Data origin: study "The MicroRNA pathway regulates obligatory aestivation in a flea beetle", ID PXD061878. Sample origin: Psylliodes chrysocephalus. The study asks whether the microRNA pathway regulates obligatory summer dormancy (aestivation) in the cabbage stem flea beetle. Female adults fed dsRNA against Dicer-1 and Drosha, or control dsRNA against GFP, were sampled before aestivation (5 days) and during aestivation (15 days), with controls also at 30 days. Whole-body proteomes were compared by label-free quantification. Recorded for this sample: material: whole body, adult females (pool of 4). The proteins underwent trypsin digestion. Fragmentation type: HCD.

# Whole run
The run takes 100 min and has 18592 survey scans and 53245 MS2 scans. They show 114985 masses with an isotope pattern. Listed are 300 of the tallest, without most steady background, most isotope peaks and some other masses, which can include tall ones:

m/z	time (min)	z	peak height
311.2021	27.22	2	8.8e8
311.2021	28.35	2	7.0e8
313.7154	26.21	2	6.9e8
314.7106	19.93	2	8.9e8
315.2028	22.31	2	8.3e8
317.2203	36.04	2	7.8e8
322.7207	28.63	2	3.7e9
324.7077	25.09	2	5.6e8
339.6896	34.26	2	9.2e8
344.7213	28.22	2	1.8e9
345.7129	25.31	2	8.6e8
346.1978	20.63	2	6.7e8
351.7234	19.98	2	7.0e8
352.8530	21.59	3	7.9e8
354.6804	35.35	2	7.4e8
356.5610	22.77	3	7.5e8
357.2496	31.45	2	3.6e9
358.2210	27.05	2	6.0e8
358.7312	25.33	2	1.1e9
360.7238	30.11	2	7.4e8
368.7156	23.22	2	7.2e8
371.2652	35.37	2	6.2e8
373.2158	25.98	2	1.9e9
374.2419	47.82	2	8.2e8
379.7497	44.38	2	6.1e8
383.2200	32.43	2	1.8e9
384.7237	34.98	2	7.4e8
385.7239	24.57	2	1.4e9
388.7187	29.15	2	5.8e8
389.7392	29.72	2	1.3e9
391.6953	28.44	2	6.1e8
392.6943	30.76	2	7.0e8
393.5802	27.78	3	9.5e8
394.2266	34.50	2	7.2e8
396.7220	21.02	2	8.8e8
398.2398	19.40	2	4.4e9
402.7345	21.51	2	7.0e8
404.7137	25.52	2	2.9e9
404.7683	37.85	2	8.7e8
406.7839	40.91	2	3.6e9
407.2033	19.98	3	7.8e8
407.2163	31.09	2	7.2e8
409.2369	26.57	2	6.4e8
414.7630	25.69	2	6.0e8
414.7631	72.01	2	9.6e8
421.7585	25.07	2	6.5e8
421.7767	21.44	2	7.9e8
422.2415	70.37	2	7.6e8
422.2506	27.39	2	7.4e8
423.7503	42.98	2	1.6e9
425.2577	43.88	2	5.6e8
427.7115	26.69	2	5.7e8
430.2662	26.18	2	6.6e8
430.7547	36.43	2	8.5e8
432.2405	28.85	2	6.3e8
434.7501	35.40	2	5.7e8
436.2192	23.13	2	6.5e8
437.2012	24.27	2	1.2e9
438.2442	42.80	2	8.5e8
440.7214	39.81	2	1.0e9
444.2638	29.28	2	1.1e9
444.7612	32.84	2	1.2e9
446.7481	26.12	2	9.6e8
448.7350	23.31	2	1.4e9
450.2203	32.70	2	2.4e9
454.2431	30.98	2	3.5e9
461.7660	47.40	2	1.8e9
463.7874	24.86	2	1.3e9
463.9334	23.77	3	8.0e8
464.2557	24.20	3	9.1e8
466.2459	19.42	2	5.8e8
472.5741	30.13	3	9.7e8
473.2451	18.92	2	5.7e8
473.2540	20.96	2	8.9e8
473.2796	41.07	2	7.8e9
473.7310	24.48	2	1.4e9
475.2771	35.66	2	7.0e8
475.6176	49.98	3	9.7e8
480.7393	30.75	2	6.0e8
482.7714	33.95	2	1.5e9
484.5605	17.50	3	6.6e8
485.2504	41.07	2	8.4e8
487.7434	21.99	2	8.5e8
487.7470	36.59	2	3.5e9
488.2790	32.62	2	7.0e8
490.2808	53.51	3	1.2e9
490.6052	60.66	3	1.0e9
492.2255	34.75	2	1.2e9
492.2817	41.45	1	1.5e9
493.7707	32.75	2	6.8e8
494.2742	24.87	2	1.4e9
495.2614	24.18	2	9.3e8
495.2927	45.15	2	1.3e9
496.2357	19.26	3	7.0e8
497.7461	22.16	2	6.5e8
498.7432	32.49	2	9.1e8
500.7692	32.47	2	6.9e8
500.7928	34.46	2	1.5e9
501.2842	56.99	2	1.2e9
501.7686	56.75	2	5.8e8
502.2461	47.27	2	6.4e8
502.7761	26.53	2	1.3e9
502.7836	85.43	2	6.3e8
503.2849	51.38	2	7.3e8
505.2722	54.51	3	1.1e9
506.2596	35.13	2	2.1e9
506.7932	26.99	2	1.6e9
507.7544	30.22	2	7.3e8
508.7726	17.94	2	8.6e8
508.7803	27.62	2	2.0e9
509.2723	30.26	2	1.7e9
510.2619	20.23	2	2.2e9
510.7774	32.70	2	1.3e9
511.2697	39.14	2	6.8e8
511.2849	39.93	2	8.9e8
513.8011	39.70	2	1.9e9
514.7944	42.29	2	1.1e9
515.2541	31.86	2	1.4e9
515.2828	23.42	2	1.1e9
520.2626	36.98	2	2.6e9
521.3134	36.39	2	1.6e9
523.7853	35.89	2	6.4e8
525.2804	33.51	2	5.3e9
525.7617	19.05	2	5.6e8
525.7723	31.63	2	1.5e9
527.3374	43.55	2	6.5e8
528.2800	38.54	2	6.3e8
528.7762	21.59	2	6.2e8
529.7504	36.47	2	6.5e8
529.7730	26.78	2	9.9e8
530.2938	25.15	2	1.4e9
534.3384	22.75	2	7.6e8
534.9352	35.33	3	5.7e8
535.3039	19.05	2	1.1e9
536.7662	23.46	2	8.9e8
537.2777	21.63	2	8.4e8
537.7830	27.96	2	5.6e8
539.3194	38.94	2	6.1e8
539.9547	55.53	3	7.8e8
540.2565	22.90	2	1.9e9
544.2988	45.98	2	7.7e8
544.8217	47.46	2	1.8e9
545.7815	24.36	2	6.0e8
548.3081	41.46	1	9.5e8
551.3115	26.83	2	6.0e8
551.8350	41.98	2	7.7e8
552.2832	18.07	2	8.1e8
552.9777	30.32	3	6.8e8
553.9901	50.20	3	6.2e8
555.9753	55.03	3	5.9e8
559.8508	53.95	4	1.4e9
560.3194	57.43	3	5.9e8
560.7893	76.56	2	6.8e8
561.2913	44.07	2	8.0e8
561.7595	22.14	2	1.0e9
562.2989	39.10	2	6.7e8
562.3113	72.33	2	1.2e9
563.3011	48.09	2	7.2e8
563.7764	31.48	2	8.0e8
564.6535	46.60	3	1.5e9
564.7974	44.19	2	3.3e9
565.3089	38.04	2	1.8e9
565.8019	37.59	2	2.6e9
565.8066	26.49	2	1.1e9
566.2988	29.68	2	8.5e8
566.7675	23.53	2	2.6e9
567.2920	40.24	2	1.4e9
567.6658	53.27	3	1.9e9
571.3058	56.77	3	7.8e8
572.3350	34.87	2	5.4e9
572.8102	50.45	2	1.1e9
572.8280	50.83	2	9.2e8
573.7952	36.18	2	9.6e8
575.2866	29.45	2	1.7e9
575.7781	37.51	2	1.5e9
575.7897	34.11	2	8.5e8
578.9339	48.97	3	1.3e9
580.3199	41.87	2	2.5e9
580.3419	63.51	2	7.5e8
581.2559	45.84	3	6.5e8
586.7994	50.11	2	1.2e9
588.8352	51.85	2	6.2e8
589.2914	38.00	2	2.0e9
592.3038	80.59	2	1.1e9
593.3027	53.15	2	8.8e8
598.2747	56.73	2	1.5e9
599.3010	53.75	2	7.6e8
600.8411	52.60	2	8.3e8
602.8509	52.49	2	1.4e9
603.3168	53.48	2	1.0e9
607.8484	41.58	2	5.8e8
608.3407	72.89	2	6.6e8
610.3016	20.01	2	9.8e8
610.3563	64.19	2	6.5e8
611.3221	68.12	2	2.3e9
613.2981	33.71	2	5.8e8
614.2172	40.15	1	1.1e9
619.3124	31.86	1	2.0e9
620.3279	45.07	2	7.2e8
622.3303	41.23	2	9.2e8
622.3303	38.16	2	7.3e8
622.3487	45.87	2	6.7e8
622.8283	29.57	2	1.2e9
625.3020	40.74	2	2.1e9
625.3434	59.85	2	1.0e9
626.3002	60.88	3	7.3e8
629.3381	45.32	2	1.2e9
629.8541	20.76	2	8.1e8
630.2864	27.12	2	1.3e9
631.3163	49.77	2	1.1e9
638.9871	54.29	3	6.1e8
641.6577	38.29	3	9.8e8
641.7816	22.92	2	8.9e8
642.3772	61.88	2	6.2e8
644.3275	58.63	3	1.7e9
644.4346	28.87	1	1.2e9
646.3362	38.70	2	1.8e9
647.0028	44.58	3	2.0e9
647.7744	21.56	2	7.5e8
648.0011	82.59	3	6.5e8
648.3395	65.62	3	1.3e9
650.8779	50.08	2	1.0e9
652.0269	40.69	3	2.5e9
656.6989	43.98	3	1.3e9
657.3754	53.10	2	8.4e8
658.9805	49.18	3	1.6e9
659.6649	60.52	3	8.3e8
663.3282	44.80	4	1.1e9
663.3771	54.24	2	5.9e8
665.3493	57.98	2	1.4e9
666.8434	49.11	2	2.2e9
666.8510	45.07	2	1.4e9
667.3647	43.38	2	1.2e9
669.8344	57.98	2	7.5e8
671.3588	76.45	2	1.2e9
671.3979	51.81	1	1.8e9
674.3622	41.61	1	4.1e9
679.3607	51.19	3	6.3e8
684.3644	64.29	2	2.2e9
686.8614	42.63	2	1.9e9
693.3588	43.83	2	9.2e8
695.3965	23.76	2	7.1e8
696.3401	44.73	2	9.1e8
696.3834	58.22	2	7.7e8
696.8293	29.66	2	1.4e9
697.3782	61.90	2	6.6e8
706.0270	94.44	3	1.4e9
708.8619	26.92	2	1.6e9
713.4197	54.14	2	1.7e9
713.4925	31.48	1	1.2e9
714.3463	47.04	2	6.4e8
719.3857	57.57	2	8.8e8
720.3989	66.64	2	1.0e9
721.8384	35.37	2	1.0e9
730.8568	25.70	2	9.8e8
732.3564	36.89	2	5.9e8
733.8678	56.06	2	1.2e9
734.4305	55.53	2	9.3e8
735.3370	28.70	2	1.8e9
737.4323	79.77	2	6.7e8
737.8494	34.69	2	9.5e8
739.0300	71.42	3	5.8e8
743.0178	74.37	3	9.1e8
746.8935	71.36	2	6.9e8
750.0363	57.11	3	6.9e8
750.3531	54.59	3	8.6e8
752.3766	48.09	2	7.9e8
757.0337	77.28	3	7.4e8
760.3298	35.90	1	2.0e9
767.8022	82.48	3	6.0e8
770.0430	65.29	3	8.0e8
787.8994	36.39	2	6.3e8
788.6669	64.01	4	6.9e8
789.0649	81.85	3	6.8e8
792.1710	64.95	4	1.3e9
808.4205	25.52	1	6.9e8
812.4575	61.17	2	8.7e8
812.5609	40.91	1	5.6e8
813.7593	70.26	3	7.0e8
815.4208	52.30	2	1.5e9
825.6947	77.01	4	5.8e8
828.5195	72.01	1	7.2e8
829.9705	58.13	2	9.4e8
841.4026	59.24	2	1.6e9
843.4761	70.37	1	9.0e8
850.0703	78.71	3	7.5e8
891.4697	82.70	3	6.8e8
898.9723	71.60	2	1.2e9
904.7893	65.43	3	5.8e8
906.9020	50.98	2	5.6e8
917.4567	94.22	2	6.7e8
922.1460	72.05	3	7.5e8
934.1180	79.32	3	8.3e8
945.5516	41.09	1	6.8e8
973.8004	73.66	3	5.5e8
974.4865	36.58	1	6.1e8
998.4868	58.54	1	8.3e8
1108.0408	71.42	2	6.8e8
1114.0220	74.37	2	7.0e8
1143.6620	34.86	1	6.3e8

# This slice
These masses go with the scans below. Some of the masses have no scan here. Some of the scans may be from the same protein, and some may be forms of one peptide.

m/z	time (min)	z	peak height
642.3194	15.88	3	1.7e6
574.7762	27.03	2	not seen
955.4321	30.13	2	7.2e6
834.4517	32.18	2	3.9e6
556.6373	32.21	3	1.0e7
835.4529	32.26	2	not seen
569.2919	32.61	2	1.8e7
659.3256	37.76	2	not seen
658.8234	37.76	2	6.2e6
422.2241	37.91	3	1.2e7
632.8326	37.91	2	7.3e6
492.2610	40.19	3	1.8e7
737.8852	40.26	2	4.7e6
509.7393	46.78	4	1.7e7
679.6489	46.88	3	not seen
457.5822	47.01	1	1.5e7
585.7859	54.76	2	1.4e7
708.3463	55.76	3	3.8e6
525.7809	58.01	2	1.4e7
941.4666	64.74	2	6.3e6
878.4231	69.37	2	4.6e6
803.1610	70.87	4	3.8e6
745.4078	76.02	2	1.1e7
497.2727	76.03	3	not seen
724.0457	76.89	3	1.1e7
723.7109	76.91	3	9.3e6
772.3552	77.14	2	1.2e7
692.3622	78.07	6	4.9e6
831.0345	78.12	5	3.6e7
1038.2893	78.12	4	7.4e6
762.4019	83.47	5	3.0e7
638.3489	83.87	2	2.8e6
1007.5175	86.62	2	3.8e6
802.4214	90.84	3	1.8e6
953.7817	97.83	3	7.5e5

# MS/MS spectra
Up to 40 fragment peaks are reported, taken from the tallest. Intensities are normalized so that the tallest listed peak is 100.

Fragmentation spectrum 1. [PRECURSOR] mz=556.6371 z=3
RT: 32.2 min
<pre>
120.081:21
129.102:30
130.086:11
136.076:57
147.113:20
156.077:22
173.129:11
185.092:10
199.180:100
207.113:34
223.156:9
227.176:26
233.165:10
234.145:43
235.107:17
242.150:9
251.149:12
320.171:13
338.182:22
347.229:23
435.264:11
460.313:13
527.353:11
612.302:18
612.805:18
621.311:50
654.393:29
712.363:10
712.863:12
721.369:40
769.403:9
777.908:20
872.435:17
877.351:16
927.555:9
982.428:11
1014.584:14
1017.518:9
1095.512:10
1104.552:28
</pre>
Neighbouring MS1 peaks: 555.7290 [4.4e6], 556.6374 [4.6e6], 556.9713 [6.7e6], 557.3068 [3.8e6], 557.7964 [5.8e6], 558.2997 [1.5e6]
Interpreted peaks:
147.113 → y(1)
234.145 → y(2)
347.229 → y(3)
460.313 → y(4)
1017.518 → y(9)
1104.552 → y(10)
621.311 → y(11)²⁺
721.369 → y(13)²⁺
777.908 → y(14)²⁺
227.176 → b(2)
129.102 → y(1)-H2O
130.086 → y(1)-NH3
612.302 → y(11)-H2O²⁺
712.363 → y(13)-H2O²⁺
769.403 → y(14)-NH3²⁺
199.180 → a(2)
223.156 → int(IH-CO)
242.150 → int(QI)
251.149 → int(IH)
320.171 → int(SIH-H2O)
338.182 → int(SIH)
612.805 → y(11)-H2O²⁺ M+1
712.863 → y(13)-H2O²⁺ M+1
Best match: LLSIHSADENQIISK (99%)
Source protein: C-type lectin domain-containing protein (PSYICH_LOCUS3182, A0A9P0CPQ3)

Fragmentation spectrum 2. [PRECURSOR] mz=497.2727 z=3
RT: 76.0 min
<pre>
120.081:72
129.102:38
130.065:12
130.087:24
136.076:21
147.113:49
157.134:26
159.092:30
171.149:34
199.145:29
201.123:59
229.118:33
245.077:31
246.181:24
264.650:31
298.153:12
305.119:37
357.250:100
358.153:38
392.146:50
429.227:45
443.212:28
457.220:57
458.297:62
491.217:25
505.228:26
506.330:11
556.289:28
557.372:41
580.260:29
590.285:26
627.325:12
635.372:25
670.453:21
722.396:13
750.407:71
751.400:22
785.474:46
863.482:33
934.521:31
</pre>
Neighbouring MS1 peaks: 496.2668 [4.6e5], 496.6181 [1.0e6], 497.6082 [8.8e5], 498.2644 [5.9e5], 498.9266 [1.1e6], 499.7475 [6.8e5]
Interpreted peaks:
147.113 → y(1)
246.181 → y(2)
506.330 → y(4)
635.372 → y(5)
750.407 → y(6)
863.482 → y(7)
934.521 → y(8)
457.220 → b(5)
556.289 → b(6)
627.325 → b(7)
130.087 → y(1)-NH3
722.396 → b(8)-H2O
129.102 → a(2)
429.227 → a(5)
358.153 → int(GGGW)
392.146 → int(DEF)
505.228 → int(LDEF)
120.081 → Imm-F
159.092 → Imm-W
Best match: VGGGWVALDEFLVK (99%)
Source protein: Microtubule-actin cross-linking factor 1 (PSYICH_LOCUS2778, A0A9P0CN41)

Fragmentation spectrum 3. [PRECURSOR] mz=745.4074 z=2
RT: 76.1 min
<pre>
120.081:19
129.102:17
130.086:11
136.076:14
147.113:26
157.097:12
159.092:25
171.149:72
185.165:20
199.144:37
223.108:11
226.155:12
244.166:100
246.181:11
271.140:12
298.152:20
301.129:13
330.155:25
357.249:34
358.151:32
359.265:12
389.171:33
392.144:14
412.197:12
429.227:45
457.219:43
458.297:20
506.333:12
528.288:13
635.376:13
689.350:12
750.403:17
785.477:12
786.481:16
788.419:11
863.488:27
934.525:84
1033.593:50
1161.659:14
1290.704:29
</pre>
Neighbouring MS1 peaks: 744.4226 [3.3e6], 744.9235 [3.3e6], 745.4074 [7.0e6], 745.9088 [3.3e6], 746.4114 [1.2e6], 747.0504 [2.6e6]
The same neutral mass as scan 2, at another charge and at about the same time. Recurring here: that scan's b(5), y(1), y(2), y(4), y(5), y(6), y(7) and y(8).
Interpreted peaks:
147.113 → y(1)
246.181 → y(2)
359.265 → y(3)
506.333 → y(4)
635.376 → y(5)
750.403 → y(6)
863.488 → y(7)
934.525 → y(8)
1033.593 → y(9)
157.097 → b(2)
271.140 → b(4)
457.219 → b(5)
130.086 → y(1)-NH3
129.102 → a(2)
429.227 → a(5)
301.129 → int(GGW)
358.151 → int(GGGW)
392.144 → int(DEF)
120.081 → Imm-F
159.092 → Imm-W
Best match: VGGGWVALDEFLVK (99%)
Source protein: Microtubule-actin cross-linking factor 1 (PSYICH_LOCUS2778, A0A9P0CN41)

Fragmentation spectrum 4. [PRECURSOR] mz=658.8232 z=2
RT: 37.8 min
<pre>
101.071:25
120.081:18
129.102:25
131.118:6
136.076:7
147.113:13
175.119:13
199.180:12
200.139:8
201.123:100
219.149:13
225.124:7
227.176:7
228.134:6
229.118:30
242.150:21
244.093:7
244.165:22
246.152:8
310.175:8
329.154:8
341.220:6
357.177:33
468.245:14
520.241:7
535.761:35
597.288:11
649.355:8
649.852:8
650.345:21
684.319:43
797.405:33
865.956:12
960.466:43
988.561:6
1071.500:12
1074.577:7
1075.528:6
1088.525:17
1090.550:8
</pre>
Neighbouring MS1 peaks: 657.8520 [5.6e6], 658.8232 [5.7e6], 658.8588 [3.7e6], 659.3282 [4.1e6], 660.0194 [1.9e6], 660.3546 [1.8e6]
Interpreted peaks:
147.113 → y(1)
310.175 → y(2)
468.245 → y(4)
597.288 → y(5)
684.319 → y(6)
797.405 → y(7)
960.466 → y(8)
1088.525 → y(9)
229.118 → b(2)
357.177 → b(3)
520.241 → b(4)
129.102 → y(1)-H2O
1071.500 → y(9)-NH3
535.761 → y(9)-H2O²⁺
201.123 → a(2)
242.150 → int(IQ)
101.071 → Imm-Q
136.076 → Imm-Y
Best match: DIQYLSEGTYK (99%)
Source protein: Uncharacterized protein (PSYICH_LOCUS12632, A0A9P0D0I9)

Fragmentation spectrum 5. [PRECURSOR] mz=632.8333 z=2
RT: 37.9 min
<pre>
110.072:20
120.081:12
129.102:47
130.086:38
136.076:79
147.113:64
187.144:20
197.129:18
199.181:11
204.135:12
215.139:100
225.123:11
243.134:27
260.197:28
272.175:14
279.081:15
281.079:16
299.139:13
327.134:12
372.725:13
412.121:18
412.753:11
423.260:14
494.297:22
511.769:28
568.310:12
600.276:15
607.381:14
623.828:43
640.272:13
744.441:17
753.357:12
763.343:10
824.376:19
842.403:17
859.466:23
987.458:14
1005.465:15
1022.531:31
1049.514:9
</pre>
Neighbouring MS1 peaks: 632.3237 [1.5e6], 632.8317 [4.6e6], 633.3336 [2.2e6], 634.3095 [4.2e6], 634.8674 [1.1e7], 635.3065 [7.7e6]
Interpreted peaks:
147.113 → y(1)
260.197 → y(2)
423.260 → y(3)
494.297 → y(4)
607.381 → y(5)
744.441 → y(6)
372.725 → y(6)²⁺
859.466 → y(7)
1022.531 → y(8)
511.769 → y(8)²⁺
568.310 → y(9)²⁺
243.134 → b(2)
842.403 → b(7)
1005.465 → b(8)
129.102 → y(1)-H2O
130.086 → y(1)-NH3
225.123 → b(2)-H2O
640.272 → b(5)-H2O
753.357 → b(6)-H2O
987.458 → b(8)-H2O
215.139 → a(2)
623.828 → prec-H2O²⁺
110.072 → Imm-H
136.076 → Imm-Y
Best match: ELYDHLAYLK (99%)
Source protein: Microtubule-actin cross-linking factor 1 (PSYICH_LOCUS2778, A0A9P0CN41)

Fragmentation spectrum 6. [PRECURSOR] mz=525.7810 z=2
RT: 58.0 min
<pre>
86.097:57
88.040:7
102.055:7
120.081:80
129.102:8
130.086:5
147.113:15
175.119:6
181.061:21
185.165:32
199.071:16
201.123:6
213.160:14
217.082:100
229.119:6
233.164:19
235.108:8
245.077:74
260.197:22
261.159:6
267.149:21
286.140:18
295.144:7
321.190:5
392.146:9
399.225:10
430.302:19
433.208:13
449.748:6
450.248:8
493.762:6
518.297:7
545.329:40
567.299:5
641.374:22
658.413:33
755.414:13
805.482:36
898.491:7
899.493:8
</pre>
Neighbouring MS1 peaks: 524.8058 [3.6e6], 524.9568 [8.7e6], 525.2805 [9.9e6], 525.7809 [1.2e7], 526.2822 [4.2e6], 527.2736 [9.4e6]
Interpreted peaks:
147.113 → y(1)
260.197 → y(2)
430.302 → y(4)
545.329 → y(5)
658.413 → y(6)
805.482 → y(7)
245.077 → b(2)
392.146 → b(3)
129.102 → y(1)-H2O
130.086 → y(1)-NH3
88.040 → a(1)
217.082 → a(2)
201.123 → int(ID-CO)
229.119 → int(ID)
233.164 → int(FI-CO)
261.159 → int(FI)
286.140 → int(IDG)
399.225 → int(IDGI)
433.208 → int(FIDG)
86.097 → Imm-L/I
102.055 → Imm-E
120.081 → Imm-F
Best match: DEFIDGIIK via the M+1 peak (99%)
Source protein: Microtubule-actin cross-linking factor 1 (PSYICH_LOCUS2778, A0A9P0CN41)

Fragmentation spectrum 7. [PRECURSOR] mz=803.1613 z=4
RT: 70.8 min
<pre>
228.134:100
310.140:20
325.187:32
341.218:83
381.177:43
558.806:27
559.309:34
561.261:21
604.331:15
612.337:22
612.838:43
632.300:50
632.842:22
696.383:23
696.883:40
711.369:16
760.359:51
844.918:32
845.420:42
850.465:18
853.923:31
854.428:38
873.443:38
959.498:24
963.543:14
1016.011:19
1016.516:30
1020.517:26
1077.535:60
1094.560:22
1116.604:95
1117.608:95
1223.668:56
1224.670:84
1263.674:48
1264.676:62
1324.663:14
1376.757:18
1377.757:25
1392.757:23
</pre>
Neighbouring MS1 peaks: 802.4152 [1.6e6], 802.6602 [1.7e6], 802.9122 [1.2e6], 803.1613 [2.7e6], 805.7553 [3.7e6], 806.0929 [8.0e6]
Interpreted peaks:
561.261 → y(4)
632.300 → y(5)
760.359 → y(6)
873.443 → y(7)
1020.517 → y(8)
1077.535 → y(9)
844.918 → y(15)²⁺
1324.663 → b(12)
711.369 → b(13)²⁺
853.923 → b(16)²⁺
1016.011 → b(19)²⁺
1094.560 → y(20)-H2O²⁺
845.420 → b(16)-NH3²⁺
325.187 → int(PLN)
854.428 → b(16)²⁺ M+1
1016.516 → b(19)²⁺ M+1
Best match: KLDDLMATIGHEPPTSPLNVGFLQAEQER via the M+3 peak (80%); else KLDDLMATIGHEPPTSPLN(deam)VGFLQAEQER via the M+2 peak (10%)
Source protein: Uncharacterized protein (PSYICH_LOCUS12632, A0A9P0D0I9)

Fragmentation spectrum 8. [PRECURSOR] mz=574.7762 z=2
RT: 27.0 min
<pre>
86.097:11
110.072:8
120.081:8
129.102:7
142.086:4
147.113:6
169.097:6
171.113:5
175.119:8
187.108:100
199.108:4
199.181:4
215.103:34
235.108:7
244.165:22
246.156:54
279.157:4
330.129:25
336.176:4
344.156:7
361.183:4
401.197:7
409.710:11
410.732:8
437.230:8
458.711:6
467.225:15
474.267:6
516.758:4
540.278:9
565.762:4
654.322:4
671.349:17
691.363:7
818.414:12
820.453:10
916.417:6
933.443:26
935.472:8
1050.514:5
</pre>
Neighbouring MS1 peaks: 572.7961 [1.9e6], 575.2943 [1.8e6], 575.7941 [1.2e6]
Interpreted peaks:
147.113 → y(1)
244.165 → y(2)
199.108 → b(2)
129.102 → y(1)-H2O
171.113 → a(2)
565.762 → prec-H2O²⁺
120.081 → Imm-F
Best match: TPEVESFDPK (90%)
Source protein: Uncharacterized protein (PSYICH_LOCUS12632, A0A9P0D0I9)

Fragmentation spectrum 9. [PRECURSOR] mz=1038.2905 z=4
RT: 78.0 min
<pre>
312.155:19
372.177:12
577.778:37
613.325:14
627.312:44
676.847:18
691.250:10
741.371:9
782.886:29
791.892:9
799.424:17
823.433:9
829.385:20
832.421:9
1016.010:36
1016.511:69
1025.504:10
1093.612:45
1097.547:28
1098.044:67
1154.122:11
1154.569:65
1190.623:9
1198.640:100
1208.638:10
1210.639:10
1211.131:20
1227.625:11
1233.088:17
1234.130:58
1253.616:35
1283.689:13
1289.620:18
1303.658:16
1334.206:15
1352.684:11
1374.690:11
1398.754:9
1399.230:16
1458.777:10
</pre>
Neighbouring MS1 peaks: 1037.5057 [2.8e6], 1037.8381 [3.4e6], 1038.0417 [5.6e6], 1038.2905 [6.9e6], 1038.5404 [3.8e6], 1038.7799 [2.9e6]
Interpreted peaks:
613.325 → y(6)
1093.612 → y(10)
1208.638 → y(11)
1458.777 → y(13)
1198.640 → y(22)²⁺
799.424 → y(22)³⁺
1283.689 → y(24)²⁺
1334.206 → y(25)²⁺
829.385 → b(7)
1025.504 → b(9)
577.778 → b(10)²⁺
1253.616 → b(11)
627.312 → b(11)²⁺
1352.684 → b(12)
676.847 → b(12)²⁺
741.371 → b(13)²⁺
791.892 → b(14)²⁺
1190.623 → y(11)-H2O
782.886 → b(14)-H2O²⁺
832.421 → b(15)-H2O²⁺
Best match: VSNIHDYPVEVVETVAPEIDAEVLAHIDPNLRPPGNTK via the M+2 peak (90%)
Source protein: Uncharacterized protein (PSYICH_LOCUS12632, A0A9P0D0I9)

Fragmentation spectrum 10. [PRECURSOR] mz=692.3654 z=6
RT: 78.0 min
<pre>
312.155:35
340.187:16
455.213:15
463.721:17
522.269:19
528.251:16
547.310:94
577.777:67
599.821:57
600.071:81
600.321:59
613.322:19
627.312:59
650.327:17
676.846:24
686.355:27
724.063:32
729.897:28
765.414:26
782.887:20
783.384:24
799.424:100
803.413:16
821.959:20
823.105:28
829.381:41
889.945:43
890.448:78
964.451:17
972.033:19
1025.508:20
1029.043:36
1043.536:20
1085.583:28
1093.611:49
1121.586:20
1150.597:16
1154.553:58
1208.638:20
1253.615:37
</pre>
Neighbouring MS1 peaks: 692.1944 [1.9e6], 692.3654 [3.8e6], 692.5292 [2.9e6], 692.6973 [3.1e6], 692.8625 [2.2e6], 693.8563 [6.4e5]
Interpreted peaks:
1093.611 → y(10)
547.310 → y(10)²⁺
1208.638 → y(11)
729.897 → y(13)²⁺
765.414 → y(14)²⁺
821.959 → y(15)²⁺
1029.043 → y(19)²⁺
1085.583 → y(20)²⁺
724.063 → y(20)³⁺
799.424 → y(22)³⁺
823.105 → y(23)³⁺
829.381 → b(7)
463.721 → b(8)²⁺
1025.508 → b(9)
1154.553 → b(10)
577.777 → b(10)²⁺
1253.615 → b(11)
627.312 → b(11)²⁺
676.846 → b(12)²⁺
455.213 → b(8)-NH3²⁺
782.887 → b(14)-H2O²⁺
783.384 → b(14)-NH3²⁺
340.187 → int(PEI)
Best match: VSNIHDYPVEVVETVAPEIDAEVLAHIDPNLRPPGNTK via the M+1 peak (90%)
Source protein: Uncharacterized protein (PSYICH_LOCUS12632, A0A9P0D0I9)

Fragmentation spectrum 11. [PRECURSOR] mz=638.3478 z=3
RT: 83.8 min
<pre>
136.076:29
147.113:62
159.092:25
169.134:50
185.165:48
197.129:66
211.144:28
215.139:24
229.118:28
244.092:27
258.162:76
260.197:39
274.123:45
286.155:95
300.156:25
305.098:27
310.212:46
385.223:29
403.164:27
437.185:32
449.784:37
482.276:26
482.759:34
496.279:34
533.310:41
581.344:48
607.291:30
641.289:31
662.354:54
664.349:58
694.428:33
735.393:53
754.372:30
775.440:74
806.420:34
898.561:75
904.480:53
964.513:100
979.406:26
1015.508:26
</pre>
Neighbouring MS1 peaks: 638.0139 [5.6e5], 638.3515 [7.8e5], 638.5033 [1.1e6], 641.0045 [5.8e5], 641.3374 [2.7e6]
Interpreted peaks:
147.113 → y(1)
260.197 → y(2)
533.310 → y(4)
662.354 → y(5)
775.440 → y(6)
904.480 → y(7)
286.155 → b(2)
385.223 → b(3)
482.276 → b(4)
581.344 → b(5)
694.428 → b(6)
1015.508 → y(8)-NH3
258.162 → a(2)
300.156 → int(LAD)
310.212 → int(PVL)
403.164 → int(LEC(cam))
496.279 → int(PVLAD)
159.092 → Imm-W
Best match: WVVPVLADQELEC(cam)LLK via the M+1 peak (99%)
Source protein: ubiquitinyl hydrolase 1 (PSYICH_LOCUS11380, A0A9P0D6B1)

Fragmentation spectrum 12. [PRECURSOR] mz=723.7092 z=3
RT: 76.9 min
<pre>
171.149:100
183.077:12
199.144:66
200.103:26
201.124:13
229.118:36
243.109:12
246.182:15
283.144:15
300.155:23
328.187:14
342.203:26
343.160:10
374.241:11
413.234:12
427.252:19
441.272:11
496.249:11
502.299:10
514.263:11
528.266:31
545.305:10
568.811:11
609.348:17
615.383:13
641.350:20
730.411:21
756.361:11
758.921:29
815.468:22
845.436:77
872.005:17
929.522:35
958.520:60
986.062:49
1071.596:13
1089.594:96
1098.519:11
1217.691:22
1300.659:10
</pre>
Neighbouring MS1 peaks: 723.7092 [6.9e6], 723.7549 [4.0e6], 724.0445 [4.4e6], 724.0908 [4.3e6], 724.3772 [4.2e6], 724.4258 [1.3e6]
Interpreted peaks:
246.182 → y(2)
374.241 → y(3)
502.299 → y(4)
615.383 → y(5)
730.411 → y(6)
845.436 → y(7)
958.520 → y(8)
1071.596 → y(9)
200.103 → b(2)
514.263 → b(5)
756.361 → b(7)
1098.519 → b(10)
183.077 → b(2)-NH3
496.249 → b(5)-H2O
342.203 → int(LLD)
343.160 → int(LDN)
Best match: AQNSINQLDNLLDDLQQVK (99%)
Source protein: Uncharacterized protein (PSYICH_LOCUS12632, A0A9P0D0I9)

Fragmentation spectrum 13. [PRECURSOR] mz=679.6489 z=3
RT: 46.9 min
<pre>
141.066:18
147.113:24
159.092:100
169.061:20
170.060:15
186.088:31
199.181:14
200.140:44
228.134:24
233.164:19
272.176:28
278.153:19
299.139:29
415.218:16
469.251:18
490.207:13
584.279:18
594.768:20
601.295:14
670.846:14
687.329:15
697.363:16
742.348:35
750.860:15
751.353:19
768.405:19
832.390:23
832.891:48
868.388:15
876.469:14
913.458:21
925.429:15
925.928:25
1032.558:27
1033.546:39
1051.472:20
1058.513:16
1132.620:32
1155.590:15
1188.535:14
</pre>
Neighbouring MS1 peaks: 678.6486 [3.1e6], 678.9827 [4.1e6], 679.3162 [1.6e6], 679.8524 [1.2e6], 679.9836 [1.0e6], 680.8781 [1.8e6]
Interpreted peaks:
147.113 → y(1)
278.153 → y(2)
415.218 → y(3)
1051.472 → y(8)
1188.535 → y(9)
594.768 → y(9)²⁺
751.353 → y(12)²⁺
832.891 → y(13)²⁺
925.928 → y(14)²⁺
186.088 → b(2)
742.348 → y(12)-H2O²⁺
169.061 → b(2)-NH3
159.092 → Imm-W
Best match: ANWYEALHFC(cam)ESIHMK via the M+1 peak (90%)
Source protein: C-type lectin domain-containing protein (PSYICH_LOCUS3182, A0A9P0CPQ3)

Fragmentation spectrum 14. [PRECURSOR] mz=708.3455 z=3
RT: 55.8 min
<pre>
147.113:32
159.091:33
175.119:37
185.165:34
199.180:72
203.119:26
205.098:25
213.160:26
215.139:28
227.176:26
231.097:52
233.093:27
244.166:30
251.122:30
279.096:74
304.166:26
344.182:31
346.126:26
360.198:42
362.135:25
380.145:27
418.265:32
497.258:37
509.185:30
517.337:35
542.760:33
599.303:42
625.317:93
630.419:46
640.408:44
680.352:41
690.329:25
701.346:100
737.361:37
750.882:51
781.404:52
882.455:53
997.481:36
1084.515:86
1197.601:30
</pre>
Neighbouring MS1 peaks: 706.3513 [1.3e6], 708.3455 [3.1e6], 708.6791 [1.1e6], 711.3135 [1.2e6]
Interpreted peaks:
175.119 → y(1)
360.198 → y(3)
497.258 → y(4)
625.317 → y(6)
781.404 → y(8)
882.455 → y(9)
997.481 → y(10)
1084.515 → y(11)
542.760 → y(11)²⁺
1197.601 → y(12)
599.303 → y(12)²⁺
701.346 → y(14)²⁺
750.882 → y(15)²⁺
279.096 → b(2)
380.145 → b(3)
509.185 → b(4)
362.135 → b(3)-H2O
185.165 → int(LV-CO)
205.098 → int(GF)
213.160 → int(LV)
231.097 → int(TE)
304.166 → int(VGF)
344.182 → int(TEL)
346.126 → int(DTE)
Best match: YDTELVGFLSDTGVGAHGQR via the M+1 peak (99%)
Source protein: Arrestin C-terminal-like domain-containing protein (PSYICH_LOCUS11991, A0A9P0D0H4)

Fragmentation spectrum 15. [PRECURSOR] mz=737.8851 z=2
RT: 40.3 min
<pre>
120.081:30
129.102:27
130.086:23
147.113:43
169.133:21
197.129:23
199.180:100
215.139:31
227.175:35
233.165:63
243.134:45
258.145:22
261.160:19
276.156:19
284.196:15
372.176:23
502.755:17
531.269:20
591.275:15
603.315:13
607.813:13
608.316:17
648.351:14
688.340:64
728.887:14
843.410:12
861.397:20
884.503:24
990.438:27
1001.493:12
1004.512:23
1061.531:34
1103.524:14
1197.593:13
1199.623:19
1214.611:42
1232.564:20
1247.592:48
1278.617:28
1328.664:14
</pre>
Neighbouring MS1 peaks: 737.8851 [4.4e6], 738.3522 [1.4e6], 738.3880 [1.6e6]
Interpreted peaks:
147.113 → y(1)
276.156 → y(2)
591.275 → y(4)
1214.611 → y(10)
607.813 → y(10)²⁺
261.160 → b(2)
884.503 → b(8)
1199.623 → b(10)
1328.664 → b(11)
129.102 → y(1)-H2O
130.086 → y(1)-NH3
258.145 → y(2)-H2O
1197.593 → y(10)-NH3
233.165 → a(2)
728.887 → prec-H2O²⁺
120.081 → Imm-F
608.316 → y(10)²⁺ M+1
Best match: FIAALRPDWEEK (90%)
Source protein: Microtubule-actin cross-linking factor 1 (PSYICH_LOCUS2778, A0A9P0CN41)
Further peaks fit a co-eluting peptide: LIGEGPMQDITTAK (2+, m/z 737.38): b(2) 227.175, b(3) 284.196, y(9) 1004.512, y(10) 1061.531, y(12) 1247.592

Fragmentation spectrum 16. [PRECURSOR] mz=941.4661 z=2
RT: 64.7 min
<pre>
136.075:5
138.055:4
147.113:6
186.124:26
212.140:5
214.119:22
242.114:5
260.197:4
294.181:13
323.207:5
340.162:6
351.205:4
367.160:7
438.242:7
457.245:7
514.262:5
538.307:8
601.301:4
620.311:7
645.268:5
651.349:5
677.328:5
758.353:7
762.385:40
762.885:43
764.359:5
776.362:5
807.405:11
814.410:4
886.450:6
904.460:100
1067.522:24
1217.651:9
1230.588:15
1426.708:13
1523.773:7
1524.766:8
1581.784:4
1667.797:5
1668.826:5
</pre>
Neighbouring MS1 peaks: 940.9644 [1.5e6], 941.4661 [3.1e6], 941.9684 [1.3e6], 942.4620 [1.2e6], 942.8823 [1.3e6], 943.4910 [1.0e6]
Interpreted peaks:
147.113 → y(1)
260.197 → y(2)
538.307 → y(4)
807.405 → y(7)
904.460 → y(8)
1067.522 → y(9)
1230.588 → y(10)
1426.708 → y(12)
1523.773 → y(13)
762.385 → y(13)²⁺
214.119 → b(2)
651.349 → b(7)
814.410 → b(8)
886.450 → y(8)-H2O
340.162 → b(4)-H2O
186.124 → a(2)
242.114 → int(SGP)
294.181 → int(PPV)
351.205 → int(GPPV)
367.160 → int(PPGD)
457.245 → int(PPVY)
620.311 → int(PPVYY)
645.268 → int(PPGDMF)
136.075 → Imm-Y
762.885 → y(13)²⁺ M+1
1524.766 → y(13) M+1
Best match: NVSGPPVYYPPGDMFLK via the M+1 peak (99%)
Source protein: Uncharacterized protein (PSYICH_LOCUS12632, A0A9P0D0I9)

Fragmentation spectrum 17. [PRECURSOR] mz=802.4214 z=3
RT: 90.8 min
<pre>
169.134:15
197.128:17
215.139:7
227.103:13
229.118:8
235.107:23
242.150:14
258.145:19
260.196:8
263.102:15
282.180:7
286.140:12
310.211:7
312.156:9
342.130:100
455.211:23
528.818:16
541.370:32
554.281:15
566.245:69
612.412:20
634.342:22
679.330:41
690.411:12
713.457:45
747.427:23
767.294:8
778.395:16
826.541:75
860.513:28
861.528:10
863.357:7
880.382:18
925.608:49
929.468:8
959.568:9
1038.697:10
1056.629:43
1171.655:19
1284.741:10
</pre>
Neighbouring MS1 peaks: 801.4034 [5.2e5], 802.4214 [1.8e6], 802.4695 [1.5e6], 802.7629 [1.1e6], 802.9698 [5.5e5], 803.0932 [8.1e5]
Interpreted peaks:
260.196 → y(2)
634.342 → y(6)
747.427 → y(7)
860.513 → y(8)
959.568 → y(9)
1056.629 → y(10)
528.818 → y(10)²⁺
1171.655 → y(11)
1284.741 → y(12)
263.102 → b(2)
767.294 → b(6)
880.382 → b(7)
258.145 → y(5)-H2O²⁺
863.357 → b(7)-NH3
235.107 → a(2)
310.211 → int(PVL)
312.156 → int(DPV)
Best match: DFFENNILQIDPVLLTESGIK (99%)
Source protein: ubiquitinyl hydrolase 1 (PSYICH_LOCUS11380, A0A9P0D6B1)

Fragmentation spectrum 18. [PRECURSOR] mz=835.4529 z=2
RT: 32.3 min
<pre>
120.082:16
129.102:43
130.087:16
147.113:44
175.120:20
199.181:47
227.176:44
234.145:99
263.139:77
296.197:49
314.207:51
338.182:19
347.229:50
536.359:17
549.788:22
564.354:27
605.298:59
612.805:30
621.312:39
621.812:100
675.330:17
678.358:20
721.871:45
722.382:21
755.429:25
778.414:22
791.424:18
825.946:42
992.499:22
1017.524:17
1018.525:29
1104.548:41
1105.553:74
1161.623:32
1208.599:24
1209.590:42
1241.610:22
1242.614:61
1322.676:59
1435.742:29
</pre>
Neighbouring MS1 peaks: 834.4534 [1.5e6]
Interpreted peaks:
147.113 → y(1)
234.145 → y(2)
347.229 → y(3)
1017.524 → y(9)
1104.548 → y(10)
1241.610 → y(11)
621.312 → y(11)²⁺
227.176 → b(2)
314.207 → b(3)
564.354 → b(5)
1208.599 → b(11)
129.102 → y(1)-H2O
130.087 → y(1)-NH3
612.805 → y(11)-NH3²⁺
296.197 → b(3)-H2O
199.181 → a(2)
536.359 → a(5)
825.946 → prec-NH3²⁺
338.182 → int(SIH)
621.812 → y(11)²⁺ M+1
1018.525 → y(9) M+1
1105.553 → y(10) M+1
1242.614 → y(11) M+1
Best match: LLSIHSADENQIISK via the M+2 peak (85%); else LLSIHSADEN(deam)QIISK via the M+1 peak (10%); else LLSIHSADENQ(deam)IISK via the M+1 peak (5%)
Source protein: C-type lectin domain-containing protein (PSYICH_LOCUS3182, A0A9P0CPQ3)

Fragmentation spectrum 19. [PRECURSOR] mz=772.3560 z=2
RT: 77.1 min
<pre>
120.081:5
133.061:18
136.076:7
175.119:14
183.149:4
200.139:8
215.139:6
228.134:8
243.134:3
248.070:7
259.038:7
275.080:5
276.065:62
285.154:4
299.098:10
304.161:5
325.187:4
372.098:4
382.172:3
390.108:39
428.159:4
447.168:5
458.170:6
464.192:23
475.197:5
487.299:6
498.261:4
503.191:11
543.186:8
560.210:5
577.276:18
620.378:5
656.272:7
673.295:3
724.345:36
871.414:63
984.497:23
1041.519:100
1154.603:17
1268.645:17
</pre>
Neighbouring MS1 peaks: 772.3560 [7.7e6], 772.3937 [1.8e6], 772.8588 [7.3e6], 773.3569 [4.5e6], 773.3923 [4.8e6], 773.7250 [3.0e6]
Interpreted peaks:
175.119 → y(1)
304.161 → y(2)
464.192 → y(3)
577.276 → y(4)
724.345 → y(5)
871.414 → y(6)
984.497 → y(7)
1041.519 → y(8)
1154.603 → y(9)
1268.645 → y(10)
276.065 → b(2)
390.108 → b(3)
503.191 → b(4)
560.210 → b(5)
673.295 → b(6)
447.168 → y(3)-NH3
372.098 → b(3)-H2O
543.186 → b(5)-NH3
656.272 → b(6)-NH3
248.070 → a(2)
475.197 → a(4)
200.139 → int(NL-CO)
228.134 → int(NL)
275.080 → int(C(cam)N)
285.154 → int(NLG)
120.081 → Imm-F
Best match: DC(cam)NLGLFFIC(cam)ER (99%)
Source protein: C-type lectin domain-containing protein (PSYICH_LOCUS3182, A0A9P0CPQ3)

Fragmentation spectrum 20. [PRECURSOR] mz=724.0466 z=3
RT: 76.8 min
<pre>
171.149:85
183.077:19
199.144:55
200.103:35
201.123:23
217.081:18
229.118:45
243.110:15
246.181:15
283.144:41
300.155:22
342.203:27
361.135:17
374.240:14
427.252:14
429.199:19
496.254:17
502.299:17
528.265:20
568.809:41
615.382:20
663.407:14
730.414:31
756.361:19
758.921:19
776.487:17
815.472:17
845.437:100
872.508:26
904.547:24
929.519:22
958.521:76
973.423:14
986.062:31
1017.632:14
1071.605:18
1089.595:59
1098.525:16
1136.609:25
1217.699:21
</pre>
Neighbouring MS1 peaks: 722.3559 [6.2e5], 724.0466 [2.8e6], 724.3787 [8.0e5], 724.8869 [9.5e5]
Interpreted peaks:
246.181 → y(2)
374.240 → y(3)
502.299 → y(4)
615.382 → y(5)
730.414 → y(6)
845.437 → y(7)
958.521 → y(8)
1071.605 → y(9)
200.103 → b(2)
756.361 → b(7)
1098.525 → b(10)
183.077 → b(2)-NH3
496.254 → b(5)-H2O
342.203 → int(LLD)
Best match: AQNSINQLDNLLDDLQQVK via the M+1 peak (99%)
Source protein: Uncharacterized protein (PSYICH_LOCUS12632, A0A9P0D0I9)

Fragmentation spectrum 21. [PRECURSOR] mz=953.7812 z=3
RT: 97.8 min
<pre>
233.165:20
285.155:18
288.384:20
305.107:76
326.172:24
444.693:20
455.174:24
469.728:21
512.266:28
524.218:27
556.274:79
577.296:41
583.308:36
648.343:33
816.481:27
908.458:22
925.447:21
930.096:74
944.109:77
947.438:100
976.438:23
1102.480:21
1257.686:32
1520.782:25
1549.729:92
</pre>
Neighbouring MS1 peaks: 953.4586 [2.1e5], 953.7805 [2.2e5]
Interpreted peaks: nothing assigned
Best match: no peptide assigned

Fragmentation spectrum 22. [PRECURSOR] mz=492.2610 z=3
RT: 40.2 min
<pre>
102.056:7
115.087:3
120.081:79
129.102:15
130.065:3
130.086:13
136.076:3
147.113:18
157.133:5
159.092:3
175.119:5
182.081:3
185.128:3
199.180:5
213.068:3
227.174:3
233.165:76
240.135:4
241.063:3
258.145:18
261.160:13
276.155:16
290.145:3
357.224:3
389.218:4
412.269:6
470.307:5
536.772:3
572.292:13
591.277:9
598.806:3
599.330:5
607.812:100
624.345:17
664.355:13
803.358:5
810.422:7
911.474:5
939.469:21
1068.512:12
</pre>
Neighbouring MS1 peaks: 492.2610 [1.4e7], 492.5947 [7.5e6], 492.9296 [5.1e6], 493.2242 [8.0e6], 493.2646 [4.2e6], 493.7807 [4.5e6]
Same neutral mass as scan 15, in a different charge state and at about the same time. The peaks in common include scan 15's b(2), y(1), y(2), y(4) and y(10)²⁺.
Interpreted peaks:
147.113 → y(1)
276.155 → y(2)
591.277 → y(4)
803.358 → y(6)
536.772 → y(8)²⁺
572.292 → y(9)²⁺
607.812 → y(10)²⁺
664.355 → y(11)²⁺
261.160 → b(2)
129.102 → y(1)-H2O
130.086 → y(1)-NH3
258.145 → y(2)-H2O
598.806 → y(10)-H2O²⁺
233.165 → a(2)
157.133 → int(IA-CO)
185.128 → int(IA)
412.269 → int(AALR)
102.056 → Imm-E
120.081 → Imm-F
159.092 → Imm-W
Best match: FIAALRPDWEEK (99%)
Source protein: Microtubule-actin cross-linking factor 1 (PSYICH_LOCUS2778, A0A9P0CN41)

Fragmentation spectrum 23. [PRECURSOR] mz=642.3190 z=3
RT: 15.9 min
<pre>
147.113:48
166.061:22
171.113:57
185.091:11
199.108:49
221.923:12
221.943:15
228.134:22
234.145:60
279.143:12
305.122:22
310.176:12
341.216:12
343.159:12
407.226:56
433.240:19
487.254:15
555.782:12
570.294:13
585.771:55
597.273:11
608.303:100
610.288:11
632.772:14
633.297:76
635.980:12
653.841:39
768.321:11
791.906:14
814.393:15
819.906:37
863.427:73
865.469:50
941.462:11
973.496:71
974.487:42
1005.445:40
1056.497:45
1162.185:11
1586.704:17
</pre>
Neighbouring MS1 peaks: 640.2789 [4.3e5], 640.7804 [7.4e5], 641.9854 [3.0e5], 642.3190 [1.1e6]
Interpreted peaks:
147.113 → y(1)
234.145 → y(2)
973.496 → y(9)
487.254 → y(9)²⁺
555.782 → y(10)²⁺
653.841 → y(12)²⁺
819.906 → y(16)²⁺
863.427 → y(17)²⁺
608.303 → y(18)³⁺
199.108 → b(2)
343.159 → b(4)
814.393 → b(9)
171.113 → a(2)
635.980 → prec-H2O³⁺
185.091 → int(PS)
Best match: TPSGSSTPVHPDQQTAVSK via the M+1 peak (90%)
Source protein: Microtubule-actin cross-linking factor 1 (PSYICH_LOCUS2778, A0A9P0CN41)

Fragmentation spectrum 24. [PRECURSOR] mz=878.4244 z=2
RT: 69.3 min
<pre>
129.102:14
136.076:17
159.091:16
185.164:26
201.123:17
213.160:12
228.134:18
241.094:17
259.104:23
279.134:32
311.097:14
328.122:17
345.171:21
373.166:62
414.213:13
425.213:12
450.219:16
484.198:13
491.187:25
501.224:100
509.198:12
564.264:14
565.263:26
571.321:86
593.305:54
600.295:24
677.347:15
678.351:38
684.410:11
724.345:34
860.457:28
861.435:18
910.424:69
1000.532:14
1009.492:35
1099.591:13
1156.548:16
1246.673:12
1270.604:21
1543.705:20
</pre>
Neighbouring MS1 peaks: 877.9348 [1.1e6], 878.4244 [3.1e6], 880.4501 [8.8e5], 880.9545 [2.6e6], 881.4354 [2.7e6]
Interpreted peaks:
593.305 → y(5)
724.345 → y(6)
910.424 → y(7)
1009.492 → y(8)
1270.604 → y(10)
1543.705 → y(13)
213.160 → b(2)
600.295 → b(6)
185.164 → a(2)
564.264 → int(FVWM)
136.076 → Imm-Y
159.091 → Imm-W
Best match: LVDGTNFVWMPYGTR (90%)
Source protein: C-type lectin domain-containing protein (PSYICH_LOCUS3182, A0A9P0CPQ3)

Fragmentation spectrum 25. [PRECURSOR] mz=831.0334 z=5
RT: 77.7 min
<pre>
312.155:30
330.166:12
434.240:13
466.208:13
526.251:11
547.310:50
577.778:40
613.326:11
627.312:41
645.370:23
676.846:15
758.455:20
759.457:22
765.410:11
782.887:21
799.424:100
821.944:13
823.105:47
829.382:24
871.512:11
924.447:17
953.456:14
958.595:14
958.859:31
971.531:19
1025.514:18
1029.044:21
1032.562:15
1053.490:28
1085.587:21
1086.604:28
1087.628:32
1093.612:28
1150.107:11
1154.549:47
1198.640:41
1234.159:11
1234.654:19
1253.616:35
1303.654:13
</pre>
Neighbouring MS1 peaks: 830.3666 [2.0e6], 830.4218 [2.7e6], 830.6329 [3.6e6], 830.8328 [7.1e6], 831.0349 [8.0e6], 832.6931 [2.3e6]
Interpreted peaks:
613.326 → y(6)
1093.612 → y(10)
547.310 → y(10)²⁺
765.410 → y(14)²⁺
971.531 → y(18)²⁺
1029.044 → y(19)²⁺
1085.587 → y(20)²⁺
1150.107 → y(21)²⁺
1198.640 → y(22)²⁺
799.424 → y(22)³⁺
1234.159 → y(23)²⁺
823.105 → y(23)³⁺
829.382 → b(7)
1025.514 → b(9)
1154.549 → b(10)
577.778 → b(10)²⁺
1253.616 → b(11)
627.312 → b(11)²⁺
676.846 → b(12)²⁺
782.887 → b(14)-H2O²⁺
312.155 → int(VET-H2O)
330.166 → int(VET)
526.251 → int(PEIDA)
1234.654 → y(23)²⁺ M+1
Best match: VSNIHDYPVEVVETVAPEIDAEVLAHIDPNLRPPGNTK via the M+3 peak (90%)
Source protein: Uncharacterized protein (PSYICH_LOCUS12632, A0A9P0D0I9)

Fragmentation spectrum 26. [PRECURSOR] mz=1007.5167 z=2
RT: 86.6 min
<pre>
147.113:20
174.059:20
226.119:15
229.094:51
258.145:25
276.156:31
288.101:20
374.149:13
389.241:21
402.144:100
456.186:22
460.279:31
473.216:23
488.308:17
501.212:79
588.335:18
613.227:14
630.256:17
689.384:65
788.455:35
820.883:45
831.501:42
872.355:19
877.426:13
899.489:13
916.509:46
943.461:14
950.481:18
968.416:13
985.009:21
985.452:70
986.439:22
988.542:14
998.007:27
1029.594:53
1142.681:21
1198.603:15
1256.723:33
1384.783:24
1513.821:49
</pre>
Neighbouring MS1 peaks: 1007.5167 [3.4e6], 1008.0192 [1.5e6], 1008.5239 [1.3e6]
Interpreted peaks:
147.113 → y(1)
276.156 → y(2)
389.241 → y(3)
460.279 → y(4)
588.335 → y(5)
689.384 → y(6)
788.455 → y(7)
916.509 → y(8)
1029.594 → y(9)
1142.681 → y(10)
1256.723 → y(11)
1384.783 → y(12)
1513.821 → y(13)
174.059 → b(1)
288.101 → b(2)
402.144 → b(3)
501.212 → b(4)
630.256 → b(5)
872.355 → b(7)
985.452 → b(8)
258.145 → y(2)-H2O
899.489 → y(8)-NH3
613.227 → b(5)-NH3
968.416 → b(8)-NH3
374.149 → a(3)
473.216 → a(4)
229.094 → int(NN)
Best match: (ac)-MNNVEQNLLQVTQAIEK (99%)
Source protein: Thioredoxin domain-containing protein 9 (PSYICH_LOCUS13843, A0A9P0D834)

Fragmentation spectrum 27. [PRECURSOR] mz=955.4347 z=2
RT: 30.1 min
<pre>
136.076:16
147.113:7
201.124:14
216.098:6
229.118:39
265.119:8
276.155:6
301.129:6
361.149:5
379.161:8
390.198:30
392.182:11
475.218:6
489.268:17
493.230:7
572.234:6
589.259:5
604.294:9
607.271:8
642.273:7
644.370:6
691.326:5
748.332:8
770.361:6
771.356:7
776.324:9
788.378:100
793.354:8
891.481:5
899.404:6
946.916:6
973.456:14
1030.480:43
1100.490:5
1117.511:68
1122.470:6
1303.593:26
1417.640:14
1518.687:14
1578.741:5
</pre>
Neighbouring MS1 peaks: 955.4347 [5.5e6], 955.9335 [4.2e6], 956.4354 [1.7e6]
Interpreted peaks:
147.113 → y(1)
276.155 → y(2)
390.198 → y(3)
489.268 → y(4)
604.294 → y(5)
691.326 → y(6)
788.378 → y(7)
973.456 → y(9)
1030.480 → y(10)
1117.511 → y(11)
1303.593 → y(12)
1417.640 → y(13)
1518.687 → y(14)
229.118 → b(2)
392.182 → b(3)
493.230 → b(4)
607.271 → b(5)
793.354 → b(6)
770.361 → y(7)-H2O
771.356 → y(7)-NH3
899.404 → y(8)-NH3
1100.490 → y(11)-NH3
475.218 → b(4)-H2O
589.259 → b(5)-H2O
776.324 → b(6)-NH3
201.124 → a(2)
946.916 → prec-NH3²⁺
216.098 → int(TN)
265.119 → int(YT)
301.129 → int(NW)
361.149 → int(YTN-H2O)
379.161 → int(YTN)
642.273 → int(PSDVNE)
136.076 → Imm-Y
Best match: VEYTNWSGGQPSDVNEK (99%)
Source protein: C-type lectin domain-containing protein (PSYICH_LOCUS3182, A0A9P0CPQ3)

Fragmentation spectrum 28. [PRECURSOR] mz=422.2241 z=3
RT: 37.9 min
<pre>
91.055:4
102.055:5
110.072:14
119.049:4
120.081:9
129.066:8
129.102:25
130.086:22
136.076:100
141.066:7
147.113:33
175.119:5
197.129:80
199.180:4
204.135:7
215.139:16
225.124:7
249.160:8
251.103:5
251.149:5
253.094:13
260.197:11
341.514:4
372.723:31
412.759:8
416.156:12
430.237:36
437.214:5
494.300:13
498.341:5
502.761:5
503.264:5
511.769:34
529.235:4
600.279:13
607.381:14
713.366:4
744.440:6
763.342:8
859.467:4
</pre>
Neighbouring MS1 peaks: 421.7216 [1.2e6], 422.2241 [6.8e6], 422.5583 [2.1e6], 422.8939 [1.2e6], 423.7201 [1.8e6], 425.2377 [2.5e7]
The same neutral mass as scan 5, in a different charge state and at about the same time. Recurring here: scan 5's y(1), y(2), y(4), y(5), y(6), y(6)²⁺, y(7) and y(8)²⁺.
Interpreted peaks:
147.113 → y(1)
260.197 → y(2)
494.300 → y(4)
607.381 → y(5)
744.440 → y(6)
372.723 → y(6)²⁺
859.467 → y(7)
430.237 → y(7)²⁺
511.769 → y(8)²⁺
341.514 → y(8)³⁺
129.102 → y(1)-H2O
130.086 → y(1)-NH3
502.761 → y(8)-H2O²⁺
225.124 → b(2)-H2O
102.055 → a(1)
215.139 → a(2)
251.149 → int(HL)
253.094 → int(DH)
416.156 → int(YDH)
437.214 → int(DHLA)
110.072 → Imm-H
136.076 → Imm-Y
503.264 → y(8)-H2O²⁺ M+1
Best match: ELYDHLAYLK (99%)
Source protein: Microtubule-actin cross-linking factor 1 (PSYICH_LOCUS2778, A0A9P0CN41)

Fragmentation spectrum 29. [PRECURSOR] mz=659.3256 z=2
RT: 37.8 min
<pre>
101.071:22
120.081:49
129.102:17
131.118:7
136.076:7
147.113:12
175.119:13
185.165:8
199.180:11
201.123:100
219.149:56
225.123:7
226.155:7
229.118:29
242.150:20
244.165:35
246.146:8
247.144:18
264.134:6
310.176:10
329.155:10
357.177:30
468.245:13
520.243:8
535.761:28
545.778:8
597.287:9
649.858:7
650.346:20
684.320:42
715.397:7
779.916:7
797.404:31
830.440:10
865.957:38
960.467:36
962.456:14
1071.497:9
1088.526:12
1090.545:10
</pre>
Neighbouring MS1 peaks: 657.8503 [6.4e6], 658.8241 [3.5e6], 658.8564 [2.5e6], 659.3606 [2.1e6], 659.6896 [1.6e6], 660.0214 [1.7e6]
Interpreted peaks:
147.113 → y(1)
310.176 → y(2)
468.245 → y(4)
597.287 → y(5)
684.320 → y(6)
797.404 → y(7)
960.467 → y(8)
1088.526 → y(9)
229.118 → b(2)
357.177 → b(3)
520.243 → b(4)
129.102 → y(1)-H2O
1071.497 → y(9)-NH3
535.761 → y(9)-H2O²⁺
201.123 → a(2)
242.150 → int(IQ)
101.071 → Imm-Q
136.076 → Imm-Y
Best match: DIQYLSEGTYK via the M+1 peak (99%)
Source protein: Uncharacterized protein (PSYICH_LOCUS12632, A0A9P0D0I9)

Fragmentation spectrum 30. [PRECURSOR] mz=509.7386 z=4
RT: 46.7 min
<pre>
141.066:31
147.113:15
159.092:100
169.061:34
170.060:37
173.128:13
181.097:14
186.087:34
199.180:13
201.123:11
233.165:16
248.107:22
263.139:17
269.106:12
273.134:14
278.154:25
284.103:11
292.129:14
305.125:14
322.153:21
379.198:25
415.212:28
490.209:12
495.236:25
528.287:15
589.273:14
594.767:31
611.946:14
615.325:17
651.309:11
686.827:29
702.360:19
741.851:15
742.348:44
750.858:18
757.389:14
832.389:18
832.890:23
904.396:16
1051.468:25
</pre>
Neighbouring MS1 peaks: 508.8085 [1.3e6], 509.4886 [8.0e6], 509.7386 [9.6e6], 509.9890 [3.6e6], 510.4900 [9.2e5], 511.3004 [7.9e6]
Interpreted peaks:
147.113 → y(1)
278.154 → y(2)
415.212 → y(3)
528.287 → y(4)
615.325 → y(5)
904.396 → y(7)
1051.468 → y(8)
594.767 → y(9)²⁺
651.309 → y(10)²⁺
686.827 → y(11)²⁺
832.890 → y(13)²⁺
186.087 → b(2)
742.348 → y(12)-H2O²⁺
169.061 → b(2)-NH3
173.128 → int(SI-CO)
201.123 → int(SI)
269.106 → int(HM)
159.092 → Imm-W
Best match: ANWYEALHFC(cam)ESIHMK (90%)
Source protein: C-type lectin domain-containing protein (PSYICH_LOCUS3182, A0A9P0CPQ3)

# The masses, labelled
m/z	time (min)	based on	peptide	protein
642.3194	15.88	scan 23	TPSGSSTPVHPDQQTAVSK via the M+1 peak	Microtubule-actin cross-linking factor 1 (A0A9P0CN41)
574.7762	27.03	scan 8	TPEVESFDPK	Uncharacterized protein (A0A9P0D0I9)
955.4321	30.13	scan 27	VEYTNWSGGQPSDVNEK	C-type lectin domain-containing protein (A0A9P0CPQ3)
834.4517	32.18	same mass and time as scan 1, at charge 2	LLSIHSADENQIISK	C-type lectin domain-containing protein (A0A9P0CPQ3)
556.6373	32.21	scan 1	LLSIHSADENQIISK	C-type lectin domain-containing protein (A0A9P0CPQ3)
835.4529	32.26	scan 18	LLSIHSADENQIISK via the M+2 peak	C-type lectin domain-containing protein (A0A9P0CPQ3)
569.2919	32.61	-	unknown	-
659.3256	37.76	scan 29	DIQYLSEGTYK via the M+1 peak	Uncharacterized protein (A0A9P0D0I9)
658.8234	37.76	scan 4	DIQYLSEGTYK	Uncharacterized protein (A0A9P0D0I9)
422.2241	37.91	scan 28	ELYDHLAYLK	Microtubule-actin cross-linking factor 1 (A0A9P0CN41)
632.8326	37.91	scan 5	ELYDHLAYLK	Microtubule-actin cross-linking factor 1 (A0A9P0CN41)
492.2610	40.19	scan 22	FIAALRPDWEEK	Microtubule-actin cross-linking factor 1 (A0A9P0CN41)
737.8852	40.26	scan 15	FIAALRPDWEEK	Microtubule-actin cross-linking factor 1 (A0A9P0CN41)
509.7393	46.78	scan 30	ANWYEALHFC(cam)ESIHMK	C-type lectin domain-containing protein (A0A9P0CPQ3)
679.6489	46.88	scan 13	ANWYEALHFC(cam)ESIHMK via the M+1 peak	C-type lectin domain-containing protein (A0A9P0CPQ3)
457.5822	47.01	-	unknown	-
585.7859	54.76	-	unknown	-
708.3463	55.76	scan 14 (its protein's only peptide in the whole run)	YDTELVGFLSDTGVGAHGQR via the M+1 peak	Arrestin C-terminal-like domain-containing protein (A0A9P0D0H4) (rests on one peptide)
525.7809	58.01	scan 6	DEFIDGIIK via the M+1 peak	Microtubule-actin cross-linking factor 1 (A0A9P0CN41)
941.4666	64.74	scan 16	NVSGPPVYYPPGDMFLK via the M+1 peak	Uncharacterized protein (A0A9P0D0I9)
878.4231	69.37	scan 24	LVDGTNFVWMPYGTR	C-type lectin domain-containing protein (A0A9P0CPQ3)
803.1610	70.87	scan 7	KLDDLMATIGHEPPTSPLNVGFLQAEQER via the M+3 peak (uncertain)	Uncharacterized protein (A0A9P0D0I9)
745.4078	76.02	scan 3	VGGGWVALDEFLVK	Microtubule-actin cross-linking factor 1 (A0A9P0CN41)
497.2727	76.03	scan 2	VGGGWVALDEFLVK	Microtubule-actin cross-linking factor 1 (A0A9P0CN41)
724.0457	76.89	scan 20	AQNSINQLDNLLDDLQQVK via the M+1 peak	Uncharacterized protein (A0A9P0D0I9)
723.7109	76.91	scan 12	AQNSINQLDNLLDDLQQVK	Uncharacterized protein (A0A9P0D0I9)
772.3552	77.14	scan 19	DC(cam)NLGLFFIC(cam)ER	C-type lectin domain-containing protein (A0A9P0CPQ3)
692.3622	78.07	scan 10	VSNIHDYPVEVVETVAPEIDAEVLAHIDPNLRPPGNTK via the M+1 peak	Uncharacterized protein (A0A9P0D0I9)
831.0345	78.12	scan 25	VSNIHDYPVEVVETVAPEIDAEVLAHIDPNLRPPGNTK via the M+3 peak	Uncharacterized protein (A0A9P0D0I9)
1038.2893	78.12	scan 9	VSNIHDYPVEVVETVAPEIDAEVLAHIDPNLRPPGNTK via the M+2 peak	Uncharacterized protein (A0A9P0D0I9)
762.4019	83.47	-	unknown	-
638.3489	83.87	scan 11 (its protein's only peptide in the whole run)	WVVPVLADQELEC(cam)LLK via the M+1 peak	ubiquitinyl hydrolase 1 (A0A9P0D6B1) (rests on one peptide)
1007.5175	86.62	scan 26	(ac)-MNNVEQNLLQVTQAIEK	Thioredoxin domain-containing protein 9 (A0A9P0D834)
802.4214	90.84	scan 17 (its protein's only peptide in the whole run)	DFFENNILQIDPVLLTESGIK	ubiquitinyl hydrolase 1 (A0A9P0D6B1) (rests on one peptide)
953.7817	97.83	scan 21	unknown	-

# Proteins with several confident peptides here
- Scans 1, 13, 18, 19, 24, 27 and 30: 5 peptides of C-type lectin domain-containing protein (PSYICH_LOCUS3182, A0A9P0CPQ3). These scans cover residues 68-98, 117-148 and 165-176 of its 187 residues.
- Scans 2, 3, 5, 6, 15, 22, 23 and 28: 5 peptides of Microtubule-actin cross-linking factor 1 (PSYICH_LOCUS2778, A0A9P0CN41). These scans cover residues 9-18, 64-72, 102-113, 171-184 and 376-394 of its 449 residues.
- Scans 4, 7, 8, 9, 10, 12, 16, 20, 25 and 29: 6 peptides of Uncharacterized protein (PSYICH_LOCUS12632, A0A9P0D0I9). These scans cover residues 138-156, 210-220, 244-281, 532-541, 600-628 and 658-674 of its 729 residues.
- Scans 11 and 17: 2 peptides of ubiquitinyl hydrolase 1 (PSYICH_LOCUS11380, A0A9P0D6B1). These scans cover residues 58-73 and 692-712 of its 2473 residues.